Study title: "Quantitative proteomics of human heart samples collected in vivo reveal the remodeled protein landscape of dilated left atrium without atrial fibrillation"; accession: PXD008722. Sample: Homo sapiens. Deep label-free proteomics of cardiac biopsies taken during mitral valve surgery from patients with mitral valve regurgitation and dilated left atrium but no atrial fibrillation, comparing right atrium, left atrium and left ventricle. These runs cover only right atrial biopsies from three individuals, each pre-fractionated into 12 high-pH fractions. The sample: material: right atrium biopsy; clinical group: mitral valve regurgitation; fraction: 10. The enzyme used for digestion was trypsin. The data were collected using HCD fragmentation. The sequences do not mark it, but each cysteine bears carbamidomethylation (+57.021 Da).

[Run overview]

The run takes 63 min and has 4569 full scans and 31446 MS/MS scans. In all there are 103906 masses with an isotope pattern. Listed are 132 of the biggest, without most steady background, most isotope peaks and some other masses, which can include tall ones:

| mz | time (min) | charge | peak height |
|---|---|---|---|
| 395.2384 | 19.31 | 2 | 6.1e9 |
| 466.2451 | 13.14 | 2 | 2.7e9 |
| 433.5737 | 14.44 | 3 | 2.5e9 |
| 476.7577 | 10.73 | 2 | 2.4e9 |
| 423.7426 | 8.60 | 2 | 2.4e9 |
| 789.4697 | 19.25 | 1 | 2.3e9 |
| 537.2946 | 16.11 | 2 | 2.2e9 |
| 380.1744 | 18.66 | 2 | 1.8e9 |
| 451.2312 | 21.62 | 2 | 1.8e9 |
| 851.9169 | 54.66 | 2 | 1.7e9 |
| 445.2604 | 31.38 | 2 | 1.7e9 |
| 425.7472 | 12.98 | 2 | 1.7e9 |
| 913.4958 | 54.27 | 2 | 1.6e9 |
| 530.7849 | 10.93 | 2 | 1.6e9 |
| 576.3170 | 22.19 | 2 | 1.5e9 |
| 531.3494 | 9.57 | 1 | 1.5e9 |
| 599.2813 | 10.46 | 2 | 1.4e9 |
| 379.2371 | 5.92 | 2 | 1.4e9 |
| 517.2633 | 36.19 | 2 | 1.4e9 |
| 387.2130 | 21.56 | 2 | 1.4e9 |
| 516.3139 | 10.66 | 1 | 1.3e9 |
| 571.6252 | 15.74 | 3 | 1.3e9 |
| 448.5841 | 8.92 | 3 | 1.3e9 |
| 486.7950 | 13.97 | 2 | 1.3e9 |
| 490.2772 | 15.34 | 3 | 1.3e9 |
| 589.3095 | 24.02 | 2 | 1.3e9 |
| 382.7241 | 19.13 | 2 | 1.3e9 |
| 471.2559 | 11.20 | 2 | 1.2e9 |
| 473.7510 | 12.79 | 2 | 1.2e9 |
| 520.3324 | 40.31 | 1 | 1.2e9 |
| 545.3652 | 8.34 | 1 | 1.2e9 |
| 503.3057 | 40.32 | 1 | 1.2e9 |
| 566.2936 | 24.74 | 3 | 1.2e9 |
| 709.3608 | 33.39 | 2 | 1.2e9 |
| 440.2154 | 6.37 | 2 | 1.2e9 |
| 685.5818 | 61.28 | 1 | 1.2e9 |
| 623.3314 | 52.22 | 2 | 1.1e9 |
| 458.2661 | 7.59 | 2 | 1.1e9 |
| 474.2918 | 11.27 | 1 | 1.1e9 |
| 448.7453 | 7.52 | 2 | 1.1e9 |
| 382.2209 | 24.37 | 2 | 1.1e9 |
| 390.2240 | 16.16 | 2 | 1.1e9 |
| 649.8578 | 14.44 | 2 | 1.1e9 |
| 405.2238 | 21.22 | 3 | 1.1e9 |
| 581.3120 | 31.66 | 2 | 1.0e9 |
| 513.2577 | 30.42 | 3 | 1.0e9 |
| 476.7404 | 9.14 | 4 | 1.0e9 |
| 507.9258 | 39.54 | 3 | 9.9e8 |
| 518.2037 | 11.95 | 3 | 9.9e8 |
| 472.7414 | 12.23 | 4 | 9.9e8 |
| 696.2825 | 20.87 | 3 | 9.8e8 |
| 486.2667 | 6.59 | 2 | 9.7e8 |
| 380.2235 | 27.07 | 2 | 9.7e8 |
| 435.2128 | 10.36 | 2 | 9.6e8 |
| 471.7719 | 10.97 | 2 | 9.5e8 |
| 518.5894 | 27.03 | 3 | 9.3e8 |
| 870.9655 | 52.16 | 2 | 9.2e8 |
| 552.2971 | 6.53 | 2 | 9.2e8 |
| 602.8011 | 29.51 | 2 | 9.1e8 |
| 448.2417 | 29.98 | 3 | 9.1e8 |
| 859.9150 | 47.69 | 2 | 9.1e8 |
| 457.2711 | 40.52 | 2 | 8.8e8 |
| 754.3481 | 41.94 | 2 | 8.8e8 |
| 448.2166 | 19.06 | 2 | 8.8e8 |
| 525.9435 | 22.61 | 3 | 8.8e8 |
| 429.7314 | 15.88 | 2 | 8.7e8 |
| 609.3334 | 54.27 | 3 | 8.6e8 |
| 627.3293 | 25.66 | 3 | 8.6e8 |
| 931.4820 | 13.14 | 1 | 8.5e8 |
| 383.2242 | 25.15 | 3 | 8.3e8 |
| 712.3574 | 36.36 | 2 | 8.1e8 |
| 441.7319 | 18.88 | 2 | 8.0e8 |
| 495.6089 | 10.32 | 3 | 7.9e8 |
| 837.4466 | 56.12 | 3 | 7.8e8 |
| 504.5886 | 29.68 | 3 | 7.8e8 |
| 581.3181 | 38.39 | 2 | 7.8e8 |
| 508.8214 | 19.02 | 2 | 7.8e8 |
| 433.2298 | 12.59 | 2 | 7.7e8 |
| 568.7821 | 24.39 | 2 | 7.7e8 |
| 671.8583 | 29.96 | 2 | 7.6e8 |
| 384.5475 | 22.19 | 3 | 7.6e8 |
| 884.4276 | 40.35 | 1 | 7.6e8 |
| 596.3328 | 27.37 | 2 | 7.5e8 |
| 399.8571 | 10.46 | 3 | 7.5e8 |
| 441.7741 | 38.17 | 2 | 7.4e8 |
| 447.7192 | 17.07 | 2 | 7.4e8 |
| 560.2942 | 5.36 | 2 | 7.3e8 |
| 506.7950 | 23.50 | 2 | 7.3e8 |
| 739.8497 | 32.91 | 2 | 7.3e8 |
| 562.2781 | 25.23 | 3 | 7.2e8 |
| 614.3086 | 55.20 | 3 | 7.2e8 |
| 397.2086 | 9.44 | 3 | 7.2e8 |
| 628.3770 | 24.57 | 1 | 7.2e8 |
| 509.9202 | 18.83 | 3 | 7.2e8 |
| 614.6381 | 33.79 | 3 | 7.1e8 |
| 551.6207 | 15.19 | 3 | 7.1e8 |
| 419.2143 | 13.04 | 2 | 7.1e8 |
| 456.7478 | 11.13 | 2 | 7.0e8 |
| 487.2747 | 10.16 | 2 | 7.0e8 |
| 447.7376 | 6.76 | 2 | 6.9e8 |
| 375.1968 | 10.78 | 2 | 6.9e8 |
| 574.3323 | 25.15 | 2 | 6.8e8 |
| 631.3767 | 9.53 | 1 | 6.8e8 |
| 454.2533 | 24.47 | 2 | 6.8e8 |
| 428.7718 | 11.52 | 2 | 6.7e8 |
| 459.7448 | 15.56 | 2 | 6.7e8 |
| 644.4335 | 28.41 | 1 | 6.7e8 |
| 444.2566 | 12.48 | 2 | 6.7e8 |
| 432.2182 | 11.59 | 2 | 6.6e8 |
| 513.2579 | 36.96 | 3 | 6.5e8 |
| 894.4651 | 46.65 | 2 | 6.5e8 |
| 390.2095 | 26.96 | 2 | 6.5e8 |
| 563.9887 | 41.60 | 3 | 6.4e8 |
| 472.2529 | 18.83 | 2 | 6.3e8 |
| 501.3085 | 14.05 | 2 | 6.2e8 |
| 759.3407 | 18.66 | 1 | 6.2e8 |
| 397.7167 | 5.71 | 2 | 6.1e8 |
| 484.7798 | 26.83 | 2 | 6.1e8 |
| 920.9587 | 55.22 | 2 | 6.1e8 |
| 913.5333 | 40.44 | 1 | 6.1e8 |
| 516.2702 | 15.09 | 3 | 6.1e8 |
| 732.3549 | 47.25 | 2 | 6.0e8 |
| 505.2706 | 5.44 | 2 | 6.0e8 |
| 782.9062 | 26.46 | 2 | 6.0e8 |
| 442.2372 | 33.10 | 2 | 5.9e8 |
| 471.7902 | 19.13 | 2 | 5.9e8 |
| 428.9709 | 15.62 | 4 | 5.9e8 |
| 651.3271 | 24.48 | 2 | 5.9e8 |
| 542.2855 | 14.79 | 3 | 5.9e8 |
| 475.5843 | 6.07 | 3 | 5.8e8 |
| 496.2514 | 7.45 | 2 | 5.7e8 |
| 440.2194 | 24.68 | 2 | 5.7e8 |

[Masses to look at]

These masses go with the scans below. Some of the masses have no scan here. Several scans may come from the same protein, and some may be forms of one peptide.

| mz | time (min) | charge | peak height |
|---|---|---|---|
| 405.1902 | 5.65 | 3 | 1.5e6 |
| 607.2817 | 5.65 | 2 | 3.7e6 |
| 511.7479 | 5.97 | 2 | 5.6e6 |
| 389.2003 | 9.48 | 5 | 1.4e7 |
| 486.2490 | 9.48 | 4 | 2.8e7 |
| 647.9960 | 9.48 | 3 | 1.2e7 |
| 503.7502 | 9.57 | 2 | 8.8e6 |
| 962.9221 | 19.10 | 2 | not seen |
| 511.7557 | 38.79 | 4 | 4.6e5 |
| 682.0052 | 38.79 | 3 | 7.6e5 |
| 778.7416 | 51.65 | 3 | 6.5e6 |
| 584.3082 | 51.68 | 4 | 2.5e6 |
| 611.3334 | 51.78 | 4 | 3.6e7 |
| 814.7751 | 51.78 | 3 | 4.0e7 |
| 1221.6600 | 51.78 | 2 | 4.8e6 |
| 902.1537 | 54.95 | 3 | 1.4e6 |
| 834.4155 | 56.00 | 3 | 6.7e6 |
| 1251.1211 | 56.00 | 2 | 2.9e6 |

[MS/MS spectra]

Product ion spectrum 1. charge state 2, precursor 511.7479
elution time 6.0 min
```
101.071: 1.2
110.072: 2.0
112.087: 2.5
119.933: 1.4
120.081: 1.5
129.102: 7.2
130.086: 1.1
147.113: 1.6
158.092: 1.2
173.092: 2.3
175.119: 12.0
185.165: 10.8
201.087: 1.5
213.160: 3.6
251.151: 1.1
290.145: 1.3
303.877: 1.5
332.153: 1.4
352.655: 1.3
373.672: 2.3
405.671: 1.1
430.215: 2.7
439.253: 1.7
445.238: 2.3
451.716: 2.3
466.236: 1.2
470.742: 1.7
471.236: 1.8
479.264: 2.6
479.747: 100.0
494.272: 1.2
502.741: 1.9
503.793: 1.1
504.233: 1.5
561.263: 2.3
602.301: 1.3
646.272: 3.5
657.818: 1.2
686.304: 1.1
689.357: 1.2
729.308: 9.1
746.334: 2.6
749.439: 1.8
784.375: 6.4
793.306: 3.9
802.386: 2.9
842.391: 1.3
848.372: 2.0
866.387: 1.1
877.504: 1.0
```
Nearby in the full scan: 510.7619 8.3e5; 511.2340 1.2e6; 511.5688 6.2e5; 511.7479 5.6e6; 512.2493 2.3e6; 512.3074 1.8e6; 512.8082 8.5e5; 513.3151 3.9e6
Top candidate: VIM[Oxidation]GCRDR - 98%
Fragment ions: 112.087 is Imm-R-NH3; 158.092 is y1-NH3; 175.119 is y1; 185.165 is a2; 213.160 is b2; 290.145 is y2; 332.153 is y5^2; 373.672 is y6-CH4SO^2; 405.671 is y6^2; 479.747 is precursor-CH4SO^2; 502.741 is precursor-H2O^2; 646.272 is y5-NH3; 746.334 is y6-CH4SO; 784.375 is b7-CH4SO; 793.306 is y6-NH3; 848.372 is b7

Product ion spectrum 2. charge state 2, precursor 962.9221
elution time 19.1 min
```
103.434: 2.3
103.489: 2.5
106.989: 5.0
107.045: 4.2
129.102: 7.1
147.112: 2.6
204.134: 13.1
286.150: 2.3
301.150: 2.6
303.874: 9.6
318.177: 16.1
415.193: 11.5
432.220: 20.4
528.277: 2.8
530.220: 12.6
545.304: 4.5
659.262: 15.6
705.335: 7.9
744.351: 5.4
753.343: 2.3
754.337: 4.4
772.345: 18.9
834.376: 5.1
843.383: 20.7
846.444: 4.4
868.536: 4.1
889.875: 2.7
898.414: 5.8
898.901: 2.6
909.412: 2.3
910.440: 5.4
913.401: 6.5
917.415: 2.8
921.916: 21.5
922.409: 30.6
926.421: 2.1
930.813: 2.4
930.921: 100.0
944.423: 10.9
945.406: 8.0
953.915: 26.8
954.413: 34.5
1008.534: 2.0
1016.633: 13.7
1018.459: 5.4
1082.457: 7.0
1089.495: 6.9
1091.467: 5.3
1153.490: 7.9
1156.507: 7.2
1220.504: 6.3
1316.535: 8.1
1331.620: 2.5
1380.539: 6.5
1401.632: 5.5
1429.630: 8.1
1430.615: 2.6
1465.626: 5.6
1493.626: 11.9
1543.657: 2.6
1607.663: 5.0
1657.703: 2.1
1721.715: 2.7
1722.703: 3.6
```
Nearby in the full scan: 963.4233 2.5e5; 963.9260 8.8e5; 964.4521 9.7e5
Top candidate: EREDEIATM[Oxidation]ECINNGK - 99%
Fragment ions: 129.102 is y1-H2O; 147.112 is y1; 204.134 is y2; 286.150 is b2; 301.150 is y3-NH3; 318.177 is y3; 415.193 is b3; 432.220 is y4; 528.277 is y5-NH3; 530.220 is b4; 545.304 is y5; 659.262 is b5; 705.335 is y6; 744.351 is a6; 754.337 is b6-H2O; 772.345 is b6; 834.376 is y7; 843.383 is b7; 889.875 is b15^2; 917.415 is y8-CH4SO; 926.421 is b8-H2O; 930.921 is precursor-CH4SO^2; 944.423 is b8; 953.915 is precursor-H2O^2; 954.413 is precursor-NH3^2; 1018.459 is y9-CH4SO; 1082.457 is y9; 1089.495 is y10-CH4SO; 1091.467 is b9; 1153.490 is y10; 1156.507 is b10-CH4SO; 1220.504 is b10; 1316.535 is b11-CH4SO; 1331.620 is y12-CH4SO; 1380.539 is b11; 1429.630 is b12-CH4SO; 1465.626 is a12; 1493.626 is b12; 1607.663 is b13; 1657.703 is b14-CH4SO; 1721.715 is b14

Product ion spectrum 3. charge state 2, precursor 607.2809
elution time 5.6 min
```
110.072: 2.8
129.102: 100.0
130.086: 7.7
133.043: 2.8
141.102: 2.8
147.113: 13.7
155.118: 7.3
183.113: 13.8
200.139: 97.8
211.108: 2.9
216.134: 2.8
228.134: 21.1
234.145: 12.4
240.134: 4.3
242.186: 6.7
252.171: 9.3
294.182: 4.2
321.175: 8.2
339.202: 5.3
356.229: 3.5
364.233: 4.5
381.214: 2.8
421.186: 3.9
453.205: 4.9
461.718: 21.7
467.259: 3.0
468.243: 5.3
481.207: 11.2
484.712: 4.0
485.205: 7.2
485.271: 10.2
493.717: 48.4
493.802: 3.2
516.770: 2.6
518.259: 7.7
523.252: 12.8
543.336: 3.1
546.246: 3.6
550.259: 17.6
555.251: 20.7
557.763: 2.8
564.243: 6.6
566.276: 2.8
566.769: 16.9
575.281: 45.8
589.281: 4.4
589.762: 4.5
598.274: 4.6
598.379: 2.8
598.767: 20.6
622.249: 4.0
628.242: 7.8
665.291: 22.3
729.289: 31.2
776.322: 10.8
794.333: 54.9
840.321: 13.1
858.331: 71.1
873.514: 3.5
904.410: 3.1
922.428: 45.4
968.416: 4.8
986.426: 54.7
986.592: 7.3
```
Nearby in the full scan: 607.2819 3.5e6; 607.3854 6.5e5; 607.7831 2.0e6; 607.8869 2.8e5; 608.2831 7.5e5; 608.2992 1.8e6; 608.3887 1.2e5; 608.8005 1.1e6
Top candidate: NLKETM[Oxidation]CSSK - 99%
Fragment ions: 129.102 is y1-H2O; 130.086 is y1-NH3; 133.043 is Imm-C(cam); 147.113 is y1; 200.139 is a2; 211.108 is b2-NH3; 216.134 is y2-H2O; 228.134 is b2; 234.145 is y2; 242.186 is LK internal; 321.175 is y3; 339.202 is b3-NH3; 356.229 is b3; 461.718 is y8-CH4SO^2; 467.259 is b4-H2O; 468.243 is b4-NH3; 481.207 is y4; 484.712 is y8-H2O^2; 485.205 is y8-NH3^2; 485.271 is b4; 493.717 is y8^2; 518.259 is y9-CH4SO^2; 550.259 is y9^2; 564.243 is y5-CH4SO; 575.281 is precursor-CH4SO^2; 598.274 is precursor-H2O^2; 598.767 is precursor-NH3^2; 628.242 is y5; 665.291 is y6-CH4SO; 729.289 is y6; 794.333 is y7-CH4SO; 840.321 is y7-H2O; 858.331 is y7; 922.428 is y8-CH4SO; 968.416 is y8-H2O; 986.426 is y8

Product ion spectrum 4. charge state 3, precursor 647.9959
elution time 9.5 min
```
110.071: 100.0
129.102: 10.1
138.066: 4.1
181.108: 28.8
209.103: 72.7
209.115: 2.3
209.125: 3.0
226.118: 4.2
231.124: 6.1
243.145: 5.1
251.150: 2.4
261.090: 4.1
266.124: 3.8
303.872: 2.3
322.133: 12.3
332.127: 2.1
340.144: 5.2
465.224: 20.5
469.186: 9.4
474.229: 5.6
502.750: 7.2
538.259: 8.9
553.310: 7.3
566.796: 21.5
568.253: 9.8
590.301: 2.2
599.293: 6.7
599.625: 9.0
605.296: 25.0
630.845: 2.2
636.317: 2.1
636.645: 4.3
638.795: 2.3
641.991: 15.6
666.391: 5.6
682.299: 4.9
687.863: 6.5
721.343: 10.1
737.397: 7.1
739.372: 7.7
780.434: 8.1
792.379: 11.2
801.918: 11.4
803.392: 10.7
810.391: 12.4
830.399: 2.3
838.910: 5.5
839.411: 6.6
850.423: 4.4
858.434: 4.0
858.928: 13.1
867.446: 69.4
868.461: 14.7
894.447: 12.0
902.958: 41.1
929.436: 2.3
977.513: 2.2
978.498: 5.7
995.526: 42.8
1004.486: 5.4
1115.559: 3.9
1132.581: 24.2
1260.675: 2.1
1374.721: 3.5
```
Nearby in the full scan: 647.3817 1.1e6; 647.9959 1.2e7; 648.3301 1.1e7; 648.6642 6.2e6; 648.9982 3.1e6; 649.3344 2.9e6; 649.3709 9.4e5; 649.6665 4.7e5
Top candidate: HAMEVNKHQSNISYRK - 99%
Fragment ions: 110.071 is Imm-H; 129.102 is y1-H2O; 181.108 is a2; 209.103 is b2; 243.145 is NK internal; 261.090 is ME internal; 266.124 is HQ internal; 322.133 is b3-H2O; 332.127 is AME internal; 340.144 is b3; 465.224 is b8-H2O^2; 469.186 is b4; 474.229 is b8^2; 538.259 is b9^2; 553.310 is y4; 566.796 is y9^2; 568.253 is b5; 630.845 is y10^2; 638.795 is b11^2; 641.991 is precursor-H2O^3; 666.391 is y5; 682.299 is b6; 687.863 is y11^2; 737.397 is y12^2; 780.434 is y6; 792.379 is b7-H2O; 801.918 is y13^2; 810.391 is b7; 858.434 is y14-H2O^2; 858.928 is y14-NH3^2; 867.446 is y14^2; 894.447 is y15-NH3^2; 902.958 is y15^2; 929.436 is b8-H2O; 977.513 is y8-H2O; 978.498 is y8-NH3; 995.526 is y8; 1115.559 is y9-NH3; 1132.581 is y9; 1260.675 is y10; 1374.721 is y11

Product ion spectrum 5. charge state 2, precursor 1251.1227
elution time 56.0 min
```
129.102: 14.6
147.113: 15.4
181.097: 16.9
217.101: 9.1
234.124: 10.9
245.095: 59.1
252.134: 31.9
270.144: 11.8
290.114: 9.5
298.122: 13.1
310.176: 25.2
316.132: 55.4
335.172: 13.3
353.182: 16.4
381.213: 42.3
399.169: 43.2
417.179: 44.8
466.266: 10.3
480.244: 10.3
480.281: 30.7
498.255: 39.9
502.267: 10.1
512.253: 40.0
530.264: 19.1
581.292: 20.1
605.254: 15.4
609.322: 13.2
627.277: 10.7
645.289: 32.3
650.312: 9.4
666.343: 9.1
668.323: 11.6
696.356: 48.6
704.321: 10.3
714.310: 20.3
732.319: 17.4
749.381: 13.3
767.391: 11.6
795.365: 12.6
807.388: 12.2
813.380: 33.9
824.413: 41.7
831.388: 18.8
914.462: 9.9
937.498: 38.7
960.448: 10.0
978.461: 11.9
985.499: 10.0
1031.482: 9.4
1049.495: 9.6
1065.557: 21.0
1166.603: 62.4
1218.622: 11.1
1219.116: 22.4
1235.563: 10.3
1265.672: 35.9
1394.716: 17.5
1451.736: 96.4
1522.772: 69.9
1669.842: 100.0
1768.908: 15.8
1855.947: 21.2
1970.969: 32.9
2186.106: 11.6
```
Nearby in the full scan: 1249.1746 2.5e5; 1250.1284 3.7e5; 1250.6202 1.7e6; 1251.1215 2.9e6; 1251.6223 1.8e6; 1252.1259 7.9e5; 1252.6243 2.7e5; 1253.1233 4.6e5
Top candidate: M[Oxidation]PATIDSVFAGEVTQLQSEVAYK via the M+1 peak - 98%
Fragment ions: 129.102 is y1-H2O; 147.113 is y1; 181.097 is b2-CH4SO; 217.101 is a2; 245.095 is b2; 252.134 is b3-CH4SO; 270.144 is PAT internal; 298.122 is b3-H2O; 310.176 is y2; 316.132 is b3; 353.182 is b4-CH4SO; 381.213 is y3; 399.169 is b4-H2O; 417.179 is b4; 466.266 is b5-CH4SO; 480.281 is y4; 498.255 is PATID internal; 502.267 is a5; 512.253 is b5-H2O; 530.264 is b5; 581.292 is b6-CH4SO; 609.322 is y5; 627.277 is b6-H2O; 645.289 is b6; 668.323 is b7-CH4SO; 696.356 is y6; 714.310 is b7-H2O; 732.319 is b7; 767.391 is b8-CH4SO; 807.388 is y7-NH3; 813.380 is b8-H2O; 824.413 is y7; 831.388 is b8; 914.462 is b9-CH4SO; 937.498 is y8; 960.448 is b9-H2O; 978.461 is b9; 985.499 is b10-CH4SO; 1031.482 is b10-H2O; 1049.495 is b10; 1065.557 is y9; 1166.603 is y10; 1218.622 is precursor-CH4SO^2; 1219.116 is precursor-CH4SO^2 iso1; 1235.563 is b12; 1265.672 is y11; 1394.716 is y12; 1451.736 is y13; 1522.772 is y14; 1669.842 is y15; 1768.908 is y16; 1855.947 is y17; 1970.969 is y18

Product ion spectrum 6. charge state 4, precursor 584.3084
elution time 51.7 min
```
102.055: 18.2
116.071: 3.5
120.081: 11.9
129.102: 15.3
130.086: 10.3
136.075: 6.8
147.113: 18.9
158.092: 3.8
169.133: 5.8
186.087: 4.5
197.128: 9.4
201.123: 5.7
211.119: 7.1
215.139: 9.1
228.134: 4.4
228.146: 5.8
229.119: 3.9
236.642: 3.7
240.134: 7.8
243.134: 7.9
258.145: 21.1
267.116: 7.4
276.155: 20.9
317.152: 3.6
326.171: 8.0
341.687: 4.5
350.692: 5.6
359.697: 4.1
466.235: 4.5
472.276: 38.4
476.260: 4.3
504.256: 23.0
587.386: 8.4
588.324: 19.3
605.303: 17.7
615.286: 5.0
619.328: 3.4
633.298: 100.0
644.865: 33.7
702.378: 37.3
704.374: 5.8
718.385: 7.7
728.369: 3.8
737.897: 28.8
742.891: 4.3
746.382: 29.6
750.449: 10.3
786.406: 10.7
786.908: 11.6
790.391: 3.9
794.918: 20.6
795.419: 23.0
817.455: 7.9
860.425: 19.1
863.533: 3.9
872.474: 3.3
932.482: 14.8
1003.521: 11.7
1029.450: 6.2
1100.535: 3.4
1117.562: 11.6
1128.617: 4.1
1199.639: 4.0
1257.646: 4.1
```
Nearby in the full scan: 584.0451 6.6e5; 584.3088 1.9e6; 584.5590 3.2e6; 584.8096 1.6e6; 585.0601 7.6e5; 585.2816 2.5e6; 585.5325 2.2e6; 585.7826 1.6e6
Top candidate: ARFEELNADLFRGTLEPVEK - 99%
Fragment ions: 102.055 is Imm-E; 120.081 is Imm-F; 129.102 is y1-H2O; 130.086 is y1-NH3; 147.113 is y1; 158.092 is NA-CO internal; 169.133 is PV-CO internal; 186.087 is NA internal; 197.128 is PV internal; 201.123 is DL-CO internal; 211.119 is b2-NH3; 215.139 is TL internal; 228.134 is LN internal; 228.146 is b2; 229.119 is DL internal; 236.642 is y4^2; 243.134 is EL internal; 258.145 is y2-H2O; 276.155 is y2; 317.152 is b5^2; 326.171 is EPV internal; 466.235 is b8^2; 472.276 is y4; 476.260 is a4; 504.256 is b4; 588.324 is y10^2; 605.303 is a5; 615.286 is b5-H2O; 633.298 is b5; 644.865 is y11^2; 702.378 is y12^2; 718.385 is a6; 728.369 is b6-H2O; 737.897 is y13^2; 746.382 is b6; 786.406 is y14-NH3^2; 786.908 is y14-NH3^2 iso1; 794.918 is y14^2; 795.419 is y14^2 iso1; 860.425 is b7; 872.474 is y8

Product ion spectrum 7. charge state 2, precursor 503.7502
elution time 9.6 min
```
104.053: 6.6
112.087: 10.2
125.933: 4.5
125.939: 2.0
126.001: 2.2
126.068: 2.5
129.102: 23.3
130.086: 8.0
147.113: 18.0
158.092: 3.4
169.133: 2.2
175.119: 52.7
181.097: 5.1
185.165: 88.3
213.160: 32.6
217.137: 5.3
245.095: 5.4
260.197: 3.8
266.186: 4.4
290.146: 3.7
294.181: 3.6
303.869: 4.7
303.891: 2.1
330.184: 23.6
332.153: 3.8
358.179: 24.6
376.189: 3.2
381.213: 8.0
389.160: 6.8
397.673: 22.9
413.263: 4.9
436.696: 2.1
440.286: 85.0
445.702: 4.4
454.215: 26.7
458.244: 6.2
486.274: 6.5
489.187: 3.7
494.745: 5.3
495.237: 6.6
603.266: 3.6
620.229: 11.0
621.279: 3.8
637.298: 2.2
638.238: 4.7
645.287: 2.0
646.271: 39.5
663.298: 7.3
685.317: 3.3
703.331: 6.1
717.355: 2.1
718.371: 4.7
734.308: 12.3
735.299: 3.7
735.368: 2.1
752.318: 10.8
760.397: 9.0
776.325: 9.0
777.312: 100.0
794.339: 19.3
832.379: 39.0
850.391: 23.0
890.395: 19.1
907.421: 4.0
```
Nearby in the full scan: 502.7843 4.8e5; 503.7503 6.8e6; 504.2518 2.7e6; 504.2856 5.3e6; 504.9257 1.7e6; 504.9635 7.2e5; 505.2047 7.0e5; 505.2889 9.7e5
Against scan 1, this peptide measures about 16.00 Da lighter. Recurring here: that scan's b2, y1, y2 and y5^2. Shifted by that mass, divided by the ion's charge: scan 1's b7 to 832.379, y6^2 to 397.673.
Top candidate: VIMGCRDR - 95%
Fragment ions: 104.053 is Imm-M; 112.087 is Imm-R-NH3; 158.092 is y1-NH3; 175.119 is y1; 185.165 is a2; 213.160 is b2; 290.146 is y2; 332.153 is y5^2; 389.160 is y6-NH3^2; 397.673 is y6^2; 445.702 is y7-NH3^2; 454.215 is y7^2; 489.187 is GCRD internal; 494.745 is precursor-H2O^2; 495.237 is precursor-NH3^2; 645.287 is y5-H2O; 646.271 is y5-NH3; 663.298 is y5; 717.355 is b6; 776.325 is y6-H2O; 777.312 is y6-NH3; 794.339 is y6; 832.379 is b7; 890.395 is y7-NH3; 907.421 is y7

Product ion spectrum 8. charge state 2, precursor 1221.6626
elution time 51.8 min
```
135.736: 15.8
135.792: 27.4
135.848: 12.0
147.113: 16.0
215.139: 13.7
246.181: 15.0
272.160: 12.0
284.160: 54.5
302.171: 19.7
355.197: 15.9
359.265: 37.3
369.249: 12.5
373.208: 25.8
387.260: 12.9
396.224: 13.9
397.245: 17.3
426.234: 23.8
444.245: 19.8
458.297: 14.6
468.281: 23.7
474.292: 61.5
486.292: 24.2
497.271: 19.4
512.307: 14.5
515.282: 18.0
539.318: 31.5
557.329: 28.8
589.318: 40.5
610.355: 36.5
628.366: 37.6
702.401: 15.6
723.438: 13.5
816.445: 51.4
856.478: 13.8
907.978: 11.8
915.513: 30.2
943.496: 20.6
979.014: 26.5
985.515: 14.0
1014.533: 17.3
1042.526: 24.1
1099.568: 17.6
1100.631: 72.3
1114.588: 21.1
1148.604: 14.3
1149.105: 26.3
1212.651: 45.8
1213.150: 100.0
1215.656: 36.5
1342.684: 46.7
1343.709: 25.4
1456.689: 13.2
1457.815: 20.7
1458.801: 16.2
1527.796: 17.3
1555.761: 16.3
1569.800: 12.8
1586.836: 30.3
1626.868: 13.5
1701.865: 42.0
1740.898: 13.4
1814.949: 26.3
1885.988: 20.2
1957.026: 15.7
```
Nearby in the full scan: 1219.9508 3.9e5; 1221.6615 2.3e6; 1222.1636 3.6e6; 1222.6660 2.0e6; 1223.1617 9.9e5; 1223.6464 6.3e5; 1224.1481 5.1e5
Top candidate: LTSLAAALDENKDGKVNIDDLVK - 99%
Fragment ions: 147.113 is y1; 215.139 is b2; 246.181 is y2; 272.160 is SLA internal; 284.160 is b3-H2O; 302.171 is b3; 359.265 is y3; 373.208 is TSLA internal; 397.245 is b4-H2O; 458.297 is a5; 468.281 is b5-H2O; 474.292 is y4; 486.292 is b5; 539.318 is b6-H2O; 557.329 is b6; 589.318 is y5; 610.355 is b7-H2O; 628.366 is b7; 702.401 is y6; 723.438 is b8-H2O; 816.445 is y7; 856.478 is b9; 907.978 is y16^2; 915.513 is y8; 943.496 is y17^2; 979.014 is y18^2; 985.515 is b10; 1014.533 is y19^2; 1042.526 is b20^2; 1099.568 is b11; 1100.631 is y10; 1114.588 is y21^2; 1148.604 is b22^2; 1149.105 is b22^2 iso1; 1212.651 is precursor-H2O^2; 1213.150 is precursor-NH3^2; 1215.656 is y11; 1342.684 is b13; 1527.796 is b15; 1569.800 is y14-NH3; 1586.836 is y14; 1626.868 is b16; 1701.865 is y15; 1740.898 is b17; 1814.949 is y16; 1885.988 is y17; 1957.026 is y18

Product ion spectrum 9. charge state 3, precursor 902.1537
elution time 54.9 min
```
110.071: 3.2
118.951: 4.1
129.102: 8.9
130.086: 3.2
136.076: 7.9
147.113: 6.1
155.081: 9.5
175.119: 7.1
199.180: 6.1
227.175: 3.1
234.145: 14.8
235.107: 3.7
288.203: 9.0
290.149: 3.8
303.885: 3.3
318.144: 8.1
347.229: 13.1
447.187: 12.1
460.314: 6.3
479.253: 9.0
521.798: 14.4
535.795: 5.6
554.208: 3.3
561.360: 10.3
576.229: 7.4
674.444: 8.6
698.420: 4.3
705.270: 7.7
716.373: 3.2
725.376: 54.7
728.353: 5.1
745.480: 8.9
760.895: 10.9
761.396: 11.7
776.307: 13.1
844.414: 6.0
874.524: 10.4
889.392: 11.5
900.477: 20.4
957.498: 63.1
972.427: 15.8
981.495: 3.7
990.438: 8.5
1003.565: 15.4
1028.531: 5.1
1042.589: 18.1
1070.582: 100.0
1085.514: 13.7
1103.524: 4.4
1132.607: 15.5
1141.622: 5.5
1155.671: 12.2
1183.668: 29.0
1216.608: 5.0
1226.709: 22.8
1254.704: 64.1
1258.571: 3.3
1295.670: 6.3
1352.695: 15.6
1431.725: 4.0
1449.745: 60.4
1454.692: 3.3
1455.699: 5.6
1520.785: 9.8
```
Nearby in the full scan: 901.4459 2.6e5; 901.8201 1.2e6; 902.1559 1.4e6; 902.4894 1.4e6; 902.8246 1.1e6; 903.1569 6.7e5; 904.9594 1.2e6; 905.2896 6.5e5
Top candidate: IISREVSDGIIAPGYEEEALTILSK via the M+1 peak - 99%
Fragment ions: 129.102 is y1-H2O; 130.086 is y1-NH3; 136.076 is Imm-Y; 147.113 is y1; 155.081 is PG internal; 199.180 is a2; 227.175 is b2; 234.145 is y2; 318.144 is PGY internal; 347.229 is y3; 447.187 is PGYE internal; 460.314 is y4; 479.253 is b9^2; 535.795 is b10^2; 561.360 is y5; 576.229 is PGYEE internal; 674.444 is y6; 698.420 is b6; 705.270 is PGYEEE internal; 716.373 is y13-H2O^2; 725.376 is y13^2; 745.480 is y7; 760.895 is y14^2; 761.396 is y14^2 iso1; 874.524 is y8; 900.477 is b8; 957.498 is b9; 1003.565 is y9; 1042.589 is a10; 1070.582 is b10; 1132.607 is y10; 1155.671 is a11; 1183.668 is b11; 1226.709 is a12; 1254.704 is b12; 1295.670 is y11; 1352.695 is y12; 1431.725 is y13-H2O; 1449.745 is y13; 1520.785 is y14

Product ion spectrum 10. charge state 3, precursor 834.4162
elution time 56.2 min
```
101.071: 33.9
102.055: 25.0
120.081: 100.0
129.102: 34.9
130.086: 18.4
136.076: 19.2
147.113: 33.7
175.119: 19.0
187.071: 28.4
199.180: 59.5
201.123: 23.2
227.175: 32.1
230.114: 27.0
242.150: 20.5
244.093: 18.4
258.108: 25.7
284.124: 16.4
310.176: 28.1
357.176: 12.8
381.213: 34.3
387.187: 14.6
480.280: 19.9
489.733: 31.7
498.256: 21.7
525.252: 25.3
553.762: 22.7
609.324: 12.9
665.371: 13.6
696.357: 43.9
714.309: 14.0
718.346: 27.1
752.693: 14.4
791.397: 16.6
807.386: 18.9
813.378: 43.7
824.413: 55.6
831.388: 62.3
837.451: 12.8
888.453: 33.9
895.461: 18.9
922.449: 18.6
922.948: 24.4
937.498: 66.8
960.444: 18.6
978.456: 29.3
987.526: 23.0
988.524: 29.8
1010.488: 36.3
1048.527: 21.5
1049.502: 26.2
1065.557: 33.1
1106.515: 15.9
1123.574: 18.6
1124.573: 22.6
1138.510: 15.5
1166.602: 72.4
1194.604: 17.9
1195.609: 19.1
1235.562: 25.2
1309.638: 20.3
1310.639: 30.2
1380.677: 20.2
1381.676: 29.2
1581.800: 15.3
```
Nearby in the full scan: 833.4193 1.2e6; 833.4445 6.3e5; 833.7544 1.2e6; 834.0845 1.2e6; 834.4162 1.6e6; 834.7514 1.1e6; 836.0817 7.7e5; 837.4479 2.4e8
Top candidate: M[Oxidation]PATIDSVFAGEVTQLQSEVAYK via the M+1 peak - 98%
Fragment ions: 101.071 is Imm-Q; 102.055 is Imm-E; 120.081 is Imm-F; 129.102 is y1-H2O; 130.086 is y1-NH3; 136.076 is Imm-Y; 147.113 is y1; 187.071 is GE internal; 201.123 is VT internal; 230.114 is TQ internal; 242.150 is QL internal; 258.108 is AGE internal; 310.176 is y2; 357.176 is AGEV internal; 381.213 is y3; 387.187 is GEVT internal; 480.280 is y4; 498.256 is PATID internal; 609.324 is y5; 696.357 is y6; 714.309 is b7-H2O; 807.386 is y7-NH3; 813.378 is b8-H2O; 824.413 is y7; 831.388 is b8; 937.498 is y8; 960.444 is b9-H2O; 978.456 is b9; 1048.527 is y9-NH3; 1049.502 is b10; 1065.557 is y9; 1106.515 is b11; 1166.602 is y10; 1235.562 is b12

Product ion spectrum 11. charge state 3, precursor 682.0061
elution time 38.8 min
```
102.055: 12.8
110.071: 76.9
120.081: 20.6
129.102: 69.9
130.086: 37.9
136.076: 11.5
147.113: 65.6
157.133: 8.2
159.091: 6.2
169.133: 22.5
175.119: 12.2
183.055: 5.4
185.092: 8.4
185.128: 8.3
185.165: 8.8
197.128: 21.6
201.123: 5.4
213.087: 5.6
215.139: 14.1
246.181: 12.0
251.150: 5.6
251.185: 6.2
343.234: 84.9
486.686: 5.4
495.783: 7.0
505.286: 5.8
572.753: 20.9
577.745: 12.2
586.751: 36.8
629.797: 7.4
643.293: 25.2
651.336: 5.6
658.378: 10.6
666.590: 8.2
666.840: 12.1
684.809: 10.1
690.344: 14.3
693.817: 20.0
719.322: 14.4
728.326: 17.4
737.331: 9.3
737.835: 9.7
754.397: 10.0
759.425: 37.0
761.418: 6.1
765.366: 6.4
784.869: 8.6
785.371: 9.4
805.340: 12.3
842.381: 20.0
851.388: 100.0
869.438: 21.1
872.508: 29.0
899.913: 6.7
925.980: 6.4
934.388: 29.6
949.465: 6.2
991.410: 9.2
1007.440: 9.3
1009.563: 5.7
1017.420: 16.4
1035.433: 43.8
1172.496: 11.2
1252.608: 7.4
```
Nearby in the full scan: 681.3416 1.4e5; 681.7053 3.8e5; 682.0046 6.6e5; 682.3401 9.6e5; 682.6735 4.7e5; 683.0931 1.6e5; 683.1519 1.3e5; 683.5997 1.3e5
Top candidate: GDREAFEETHLTSLDPVK - 99%
Fragment ions: 102.055 is Imm-E; 110.071 is Imm-H; 120.081 is Imm-F; 129.102 is y1-H2O; 130.086 is y1-NH3; 147.113 is y1; 169.133 is PV-CO internal; 185.092 is DP-CO internal; 197.128 is PV internal; 201.123 is SL internal; 213.087 is DP internal; 215.139 is LT internal; 246.181 is y2; 251.150 is HL internal; 343.234 is y3; 505.286 is y9^2; 577.745 is b10-H2O^2; 586.751 is b10^2; 643.293 is b11^2; 658.378 is y6; 684.809 is b12-H2O^2; 693.817 is b12^2; 728.326 is b13-H2O^2; 737.331 is b13^2; 737.835 is b13^2 iso1; 759.425 is y7; 784.869 is b14-H2O^2; 785.371 is b14-H2O^2 iso1; 805.340 is b7; 842.381 is b15-H2O^2; 851.388 is b15^2; 872.508 is y8; 899.913 is b16^2; 934.388 is b8; 1007.440 is a9; 1009.563 is y9; 1017.420 is b9-H2O; 1035.433 is b9; 1172.496 is b10

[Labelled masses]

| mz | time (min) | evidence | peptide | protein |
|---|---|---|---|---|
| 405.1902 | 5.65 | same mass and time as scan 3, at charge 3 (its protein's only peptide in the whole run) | NLKETM[Oxidation]CSSK | MYO1C (rests on one peptide) |
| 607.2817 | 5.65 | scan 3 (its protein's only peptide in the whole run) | NLKETM[Oxidation]CSSK | MYO1C (rests on one peptide) |
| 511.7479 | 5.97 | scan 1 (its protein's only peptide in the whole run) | VIM[Oxidation]GCRDR | RDH14 (rests on one peptide) |
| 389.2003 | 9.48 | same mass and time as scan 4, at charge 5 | HAMEVNKHQSNISYRK | NEBL |
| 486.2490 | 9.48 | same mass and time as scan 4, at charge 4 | HAMEVNKHQSNISYRK | NEBL |
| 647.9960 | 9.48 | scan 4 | HAMEVNKHQSNISYRK | NEBL |
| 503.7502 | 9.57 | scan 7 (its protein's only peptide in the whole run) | VIMGCRDR | RDH14 (rests on one peptide) |
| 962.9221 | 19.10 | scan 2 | EREDEIATM[Oxidation]ECINNGK | ALDH9A1 |
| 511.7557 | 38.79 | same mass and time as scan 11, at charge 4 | GDREAFEETHLTSLDPVK | PNPO |
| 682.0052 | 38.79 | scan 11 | GDREAFEETHLTSLDPVK | PNPO |
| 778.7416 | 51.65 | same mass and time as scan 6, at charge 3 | ARFEELNADLFRGTLEPVEK | HSPA2 |
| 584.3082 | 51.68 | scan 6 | ARFEELNADLFRGTLEPVEK | HSPA2 |
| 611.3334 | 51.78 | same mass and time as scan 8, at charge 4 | LTSLAAALDENKDGKVNIDDLVK | LETM1 |
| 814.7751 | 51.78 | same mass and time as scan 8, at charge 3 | LTSLAAALDENKDGKVNIDDLVK | LETM1 |
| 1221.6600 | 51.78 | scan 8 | LTSLAAALDENKDGKVNIDDLVK | LETM1 |
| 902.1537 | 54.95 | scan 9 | IISREVSDGIIAPGYEEEALTILSK via the M+1 peak | ATIC |
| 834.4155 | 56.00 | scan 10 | M[Oxidation]PATIDSVFAGEVTQLQSEVAYK via the M+1 peak | NEBL |
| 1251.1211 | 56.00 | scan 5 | M[Oxidation]PATIDSVFAGEVTQLQSEVAYK via the M+1 peak | NEBL |

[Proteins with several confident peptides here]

- Scans 4, 5 and 10: 2 peptides of Nebulette (NEBL, O76041). These scans cover residues 105-127 and 150-165 of its 1014 residues.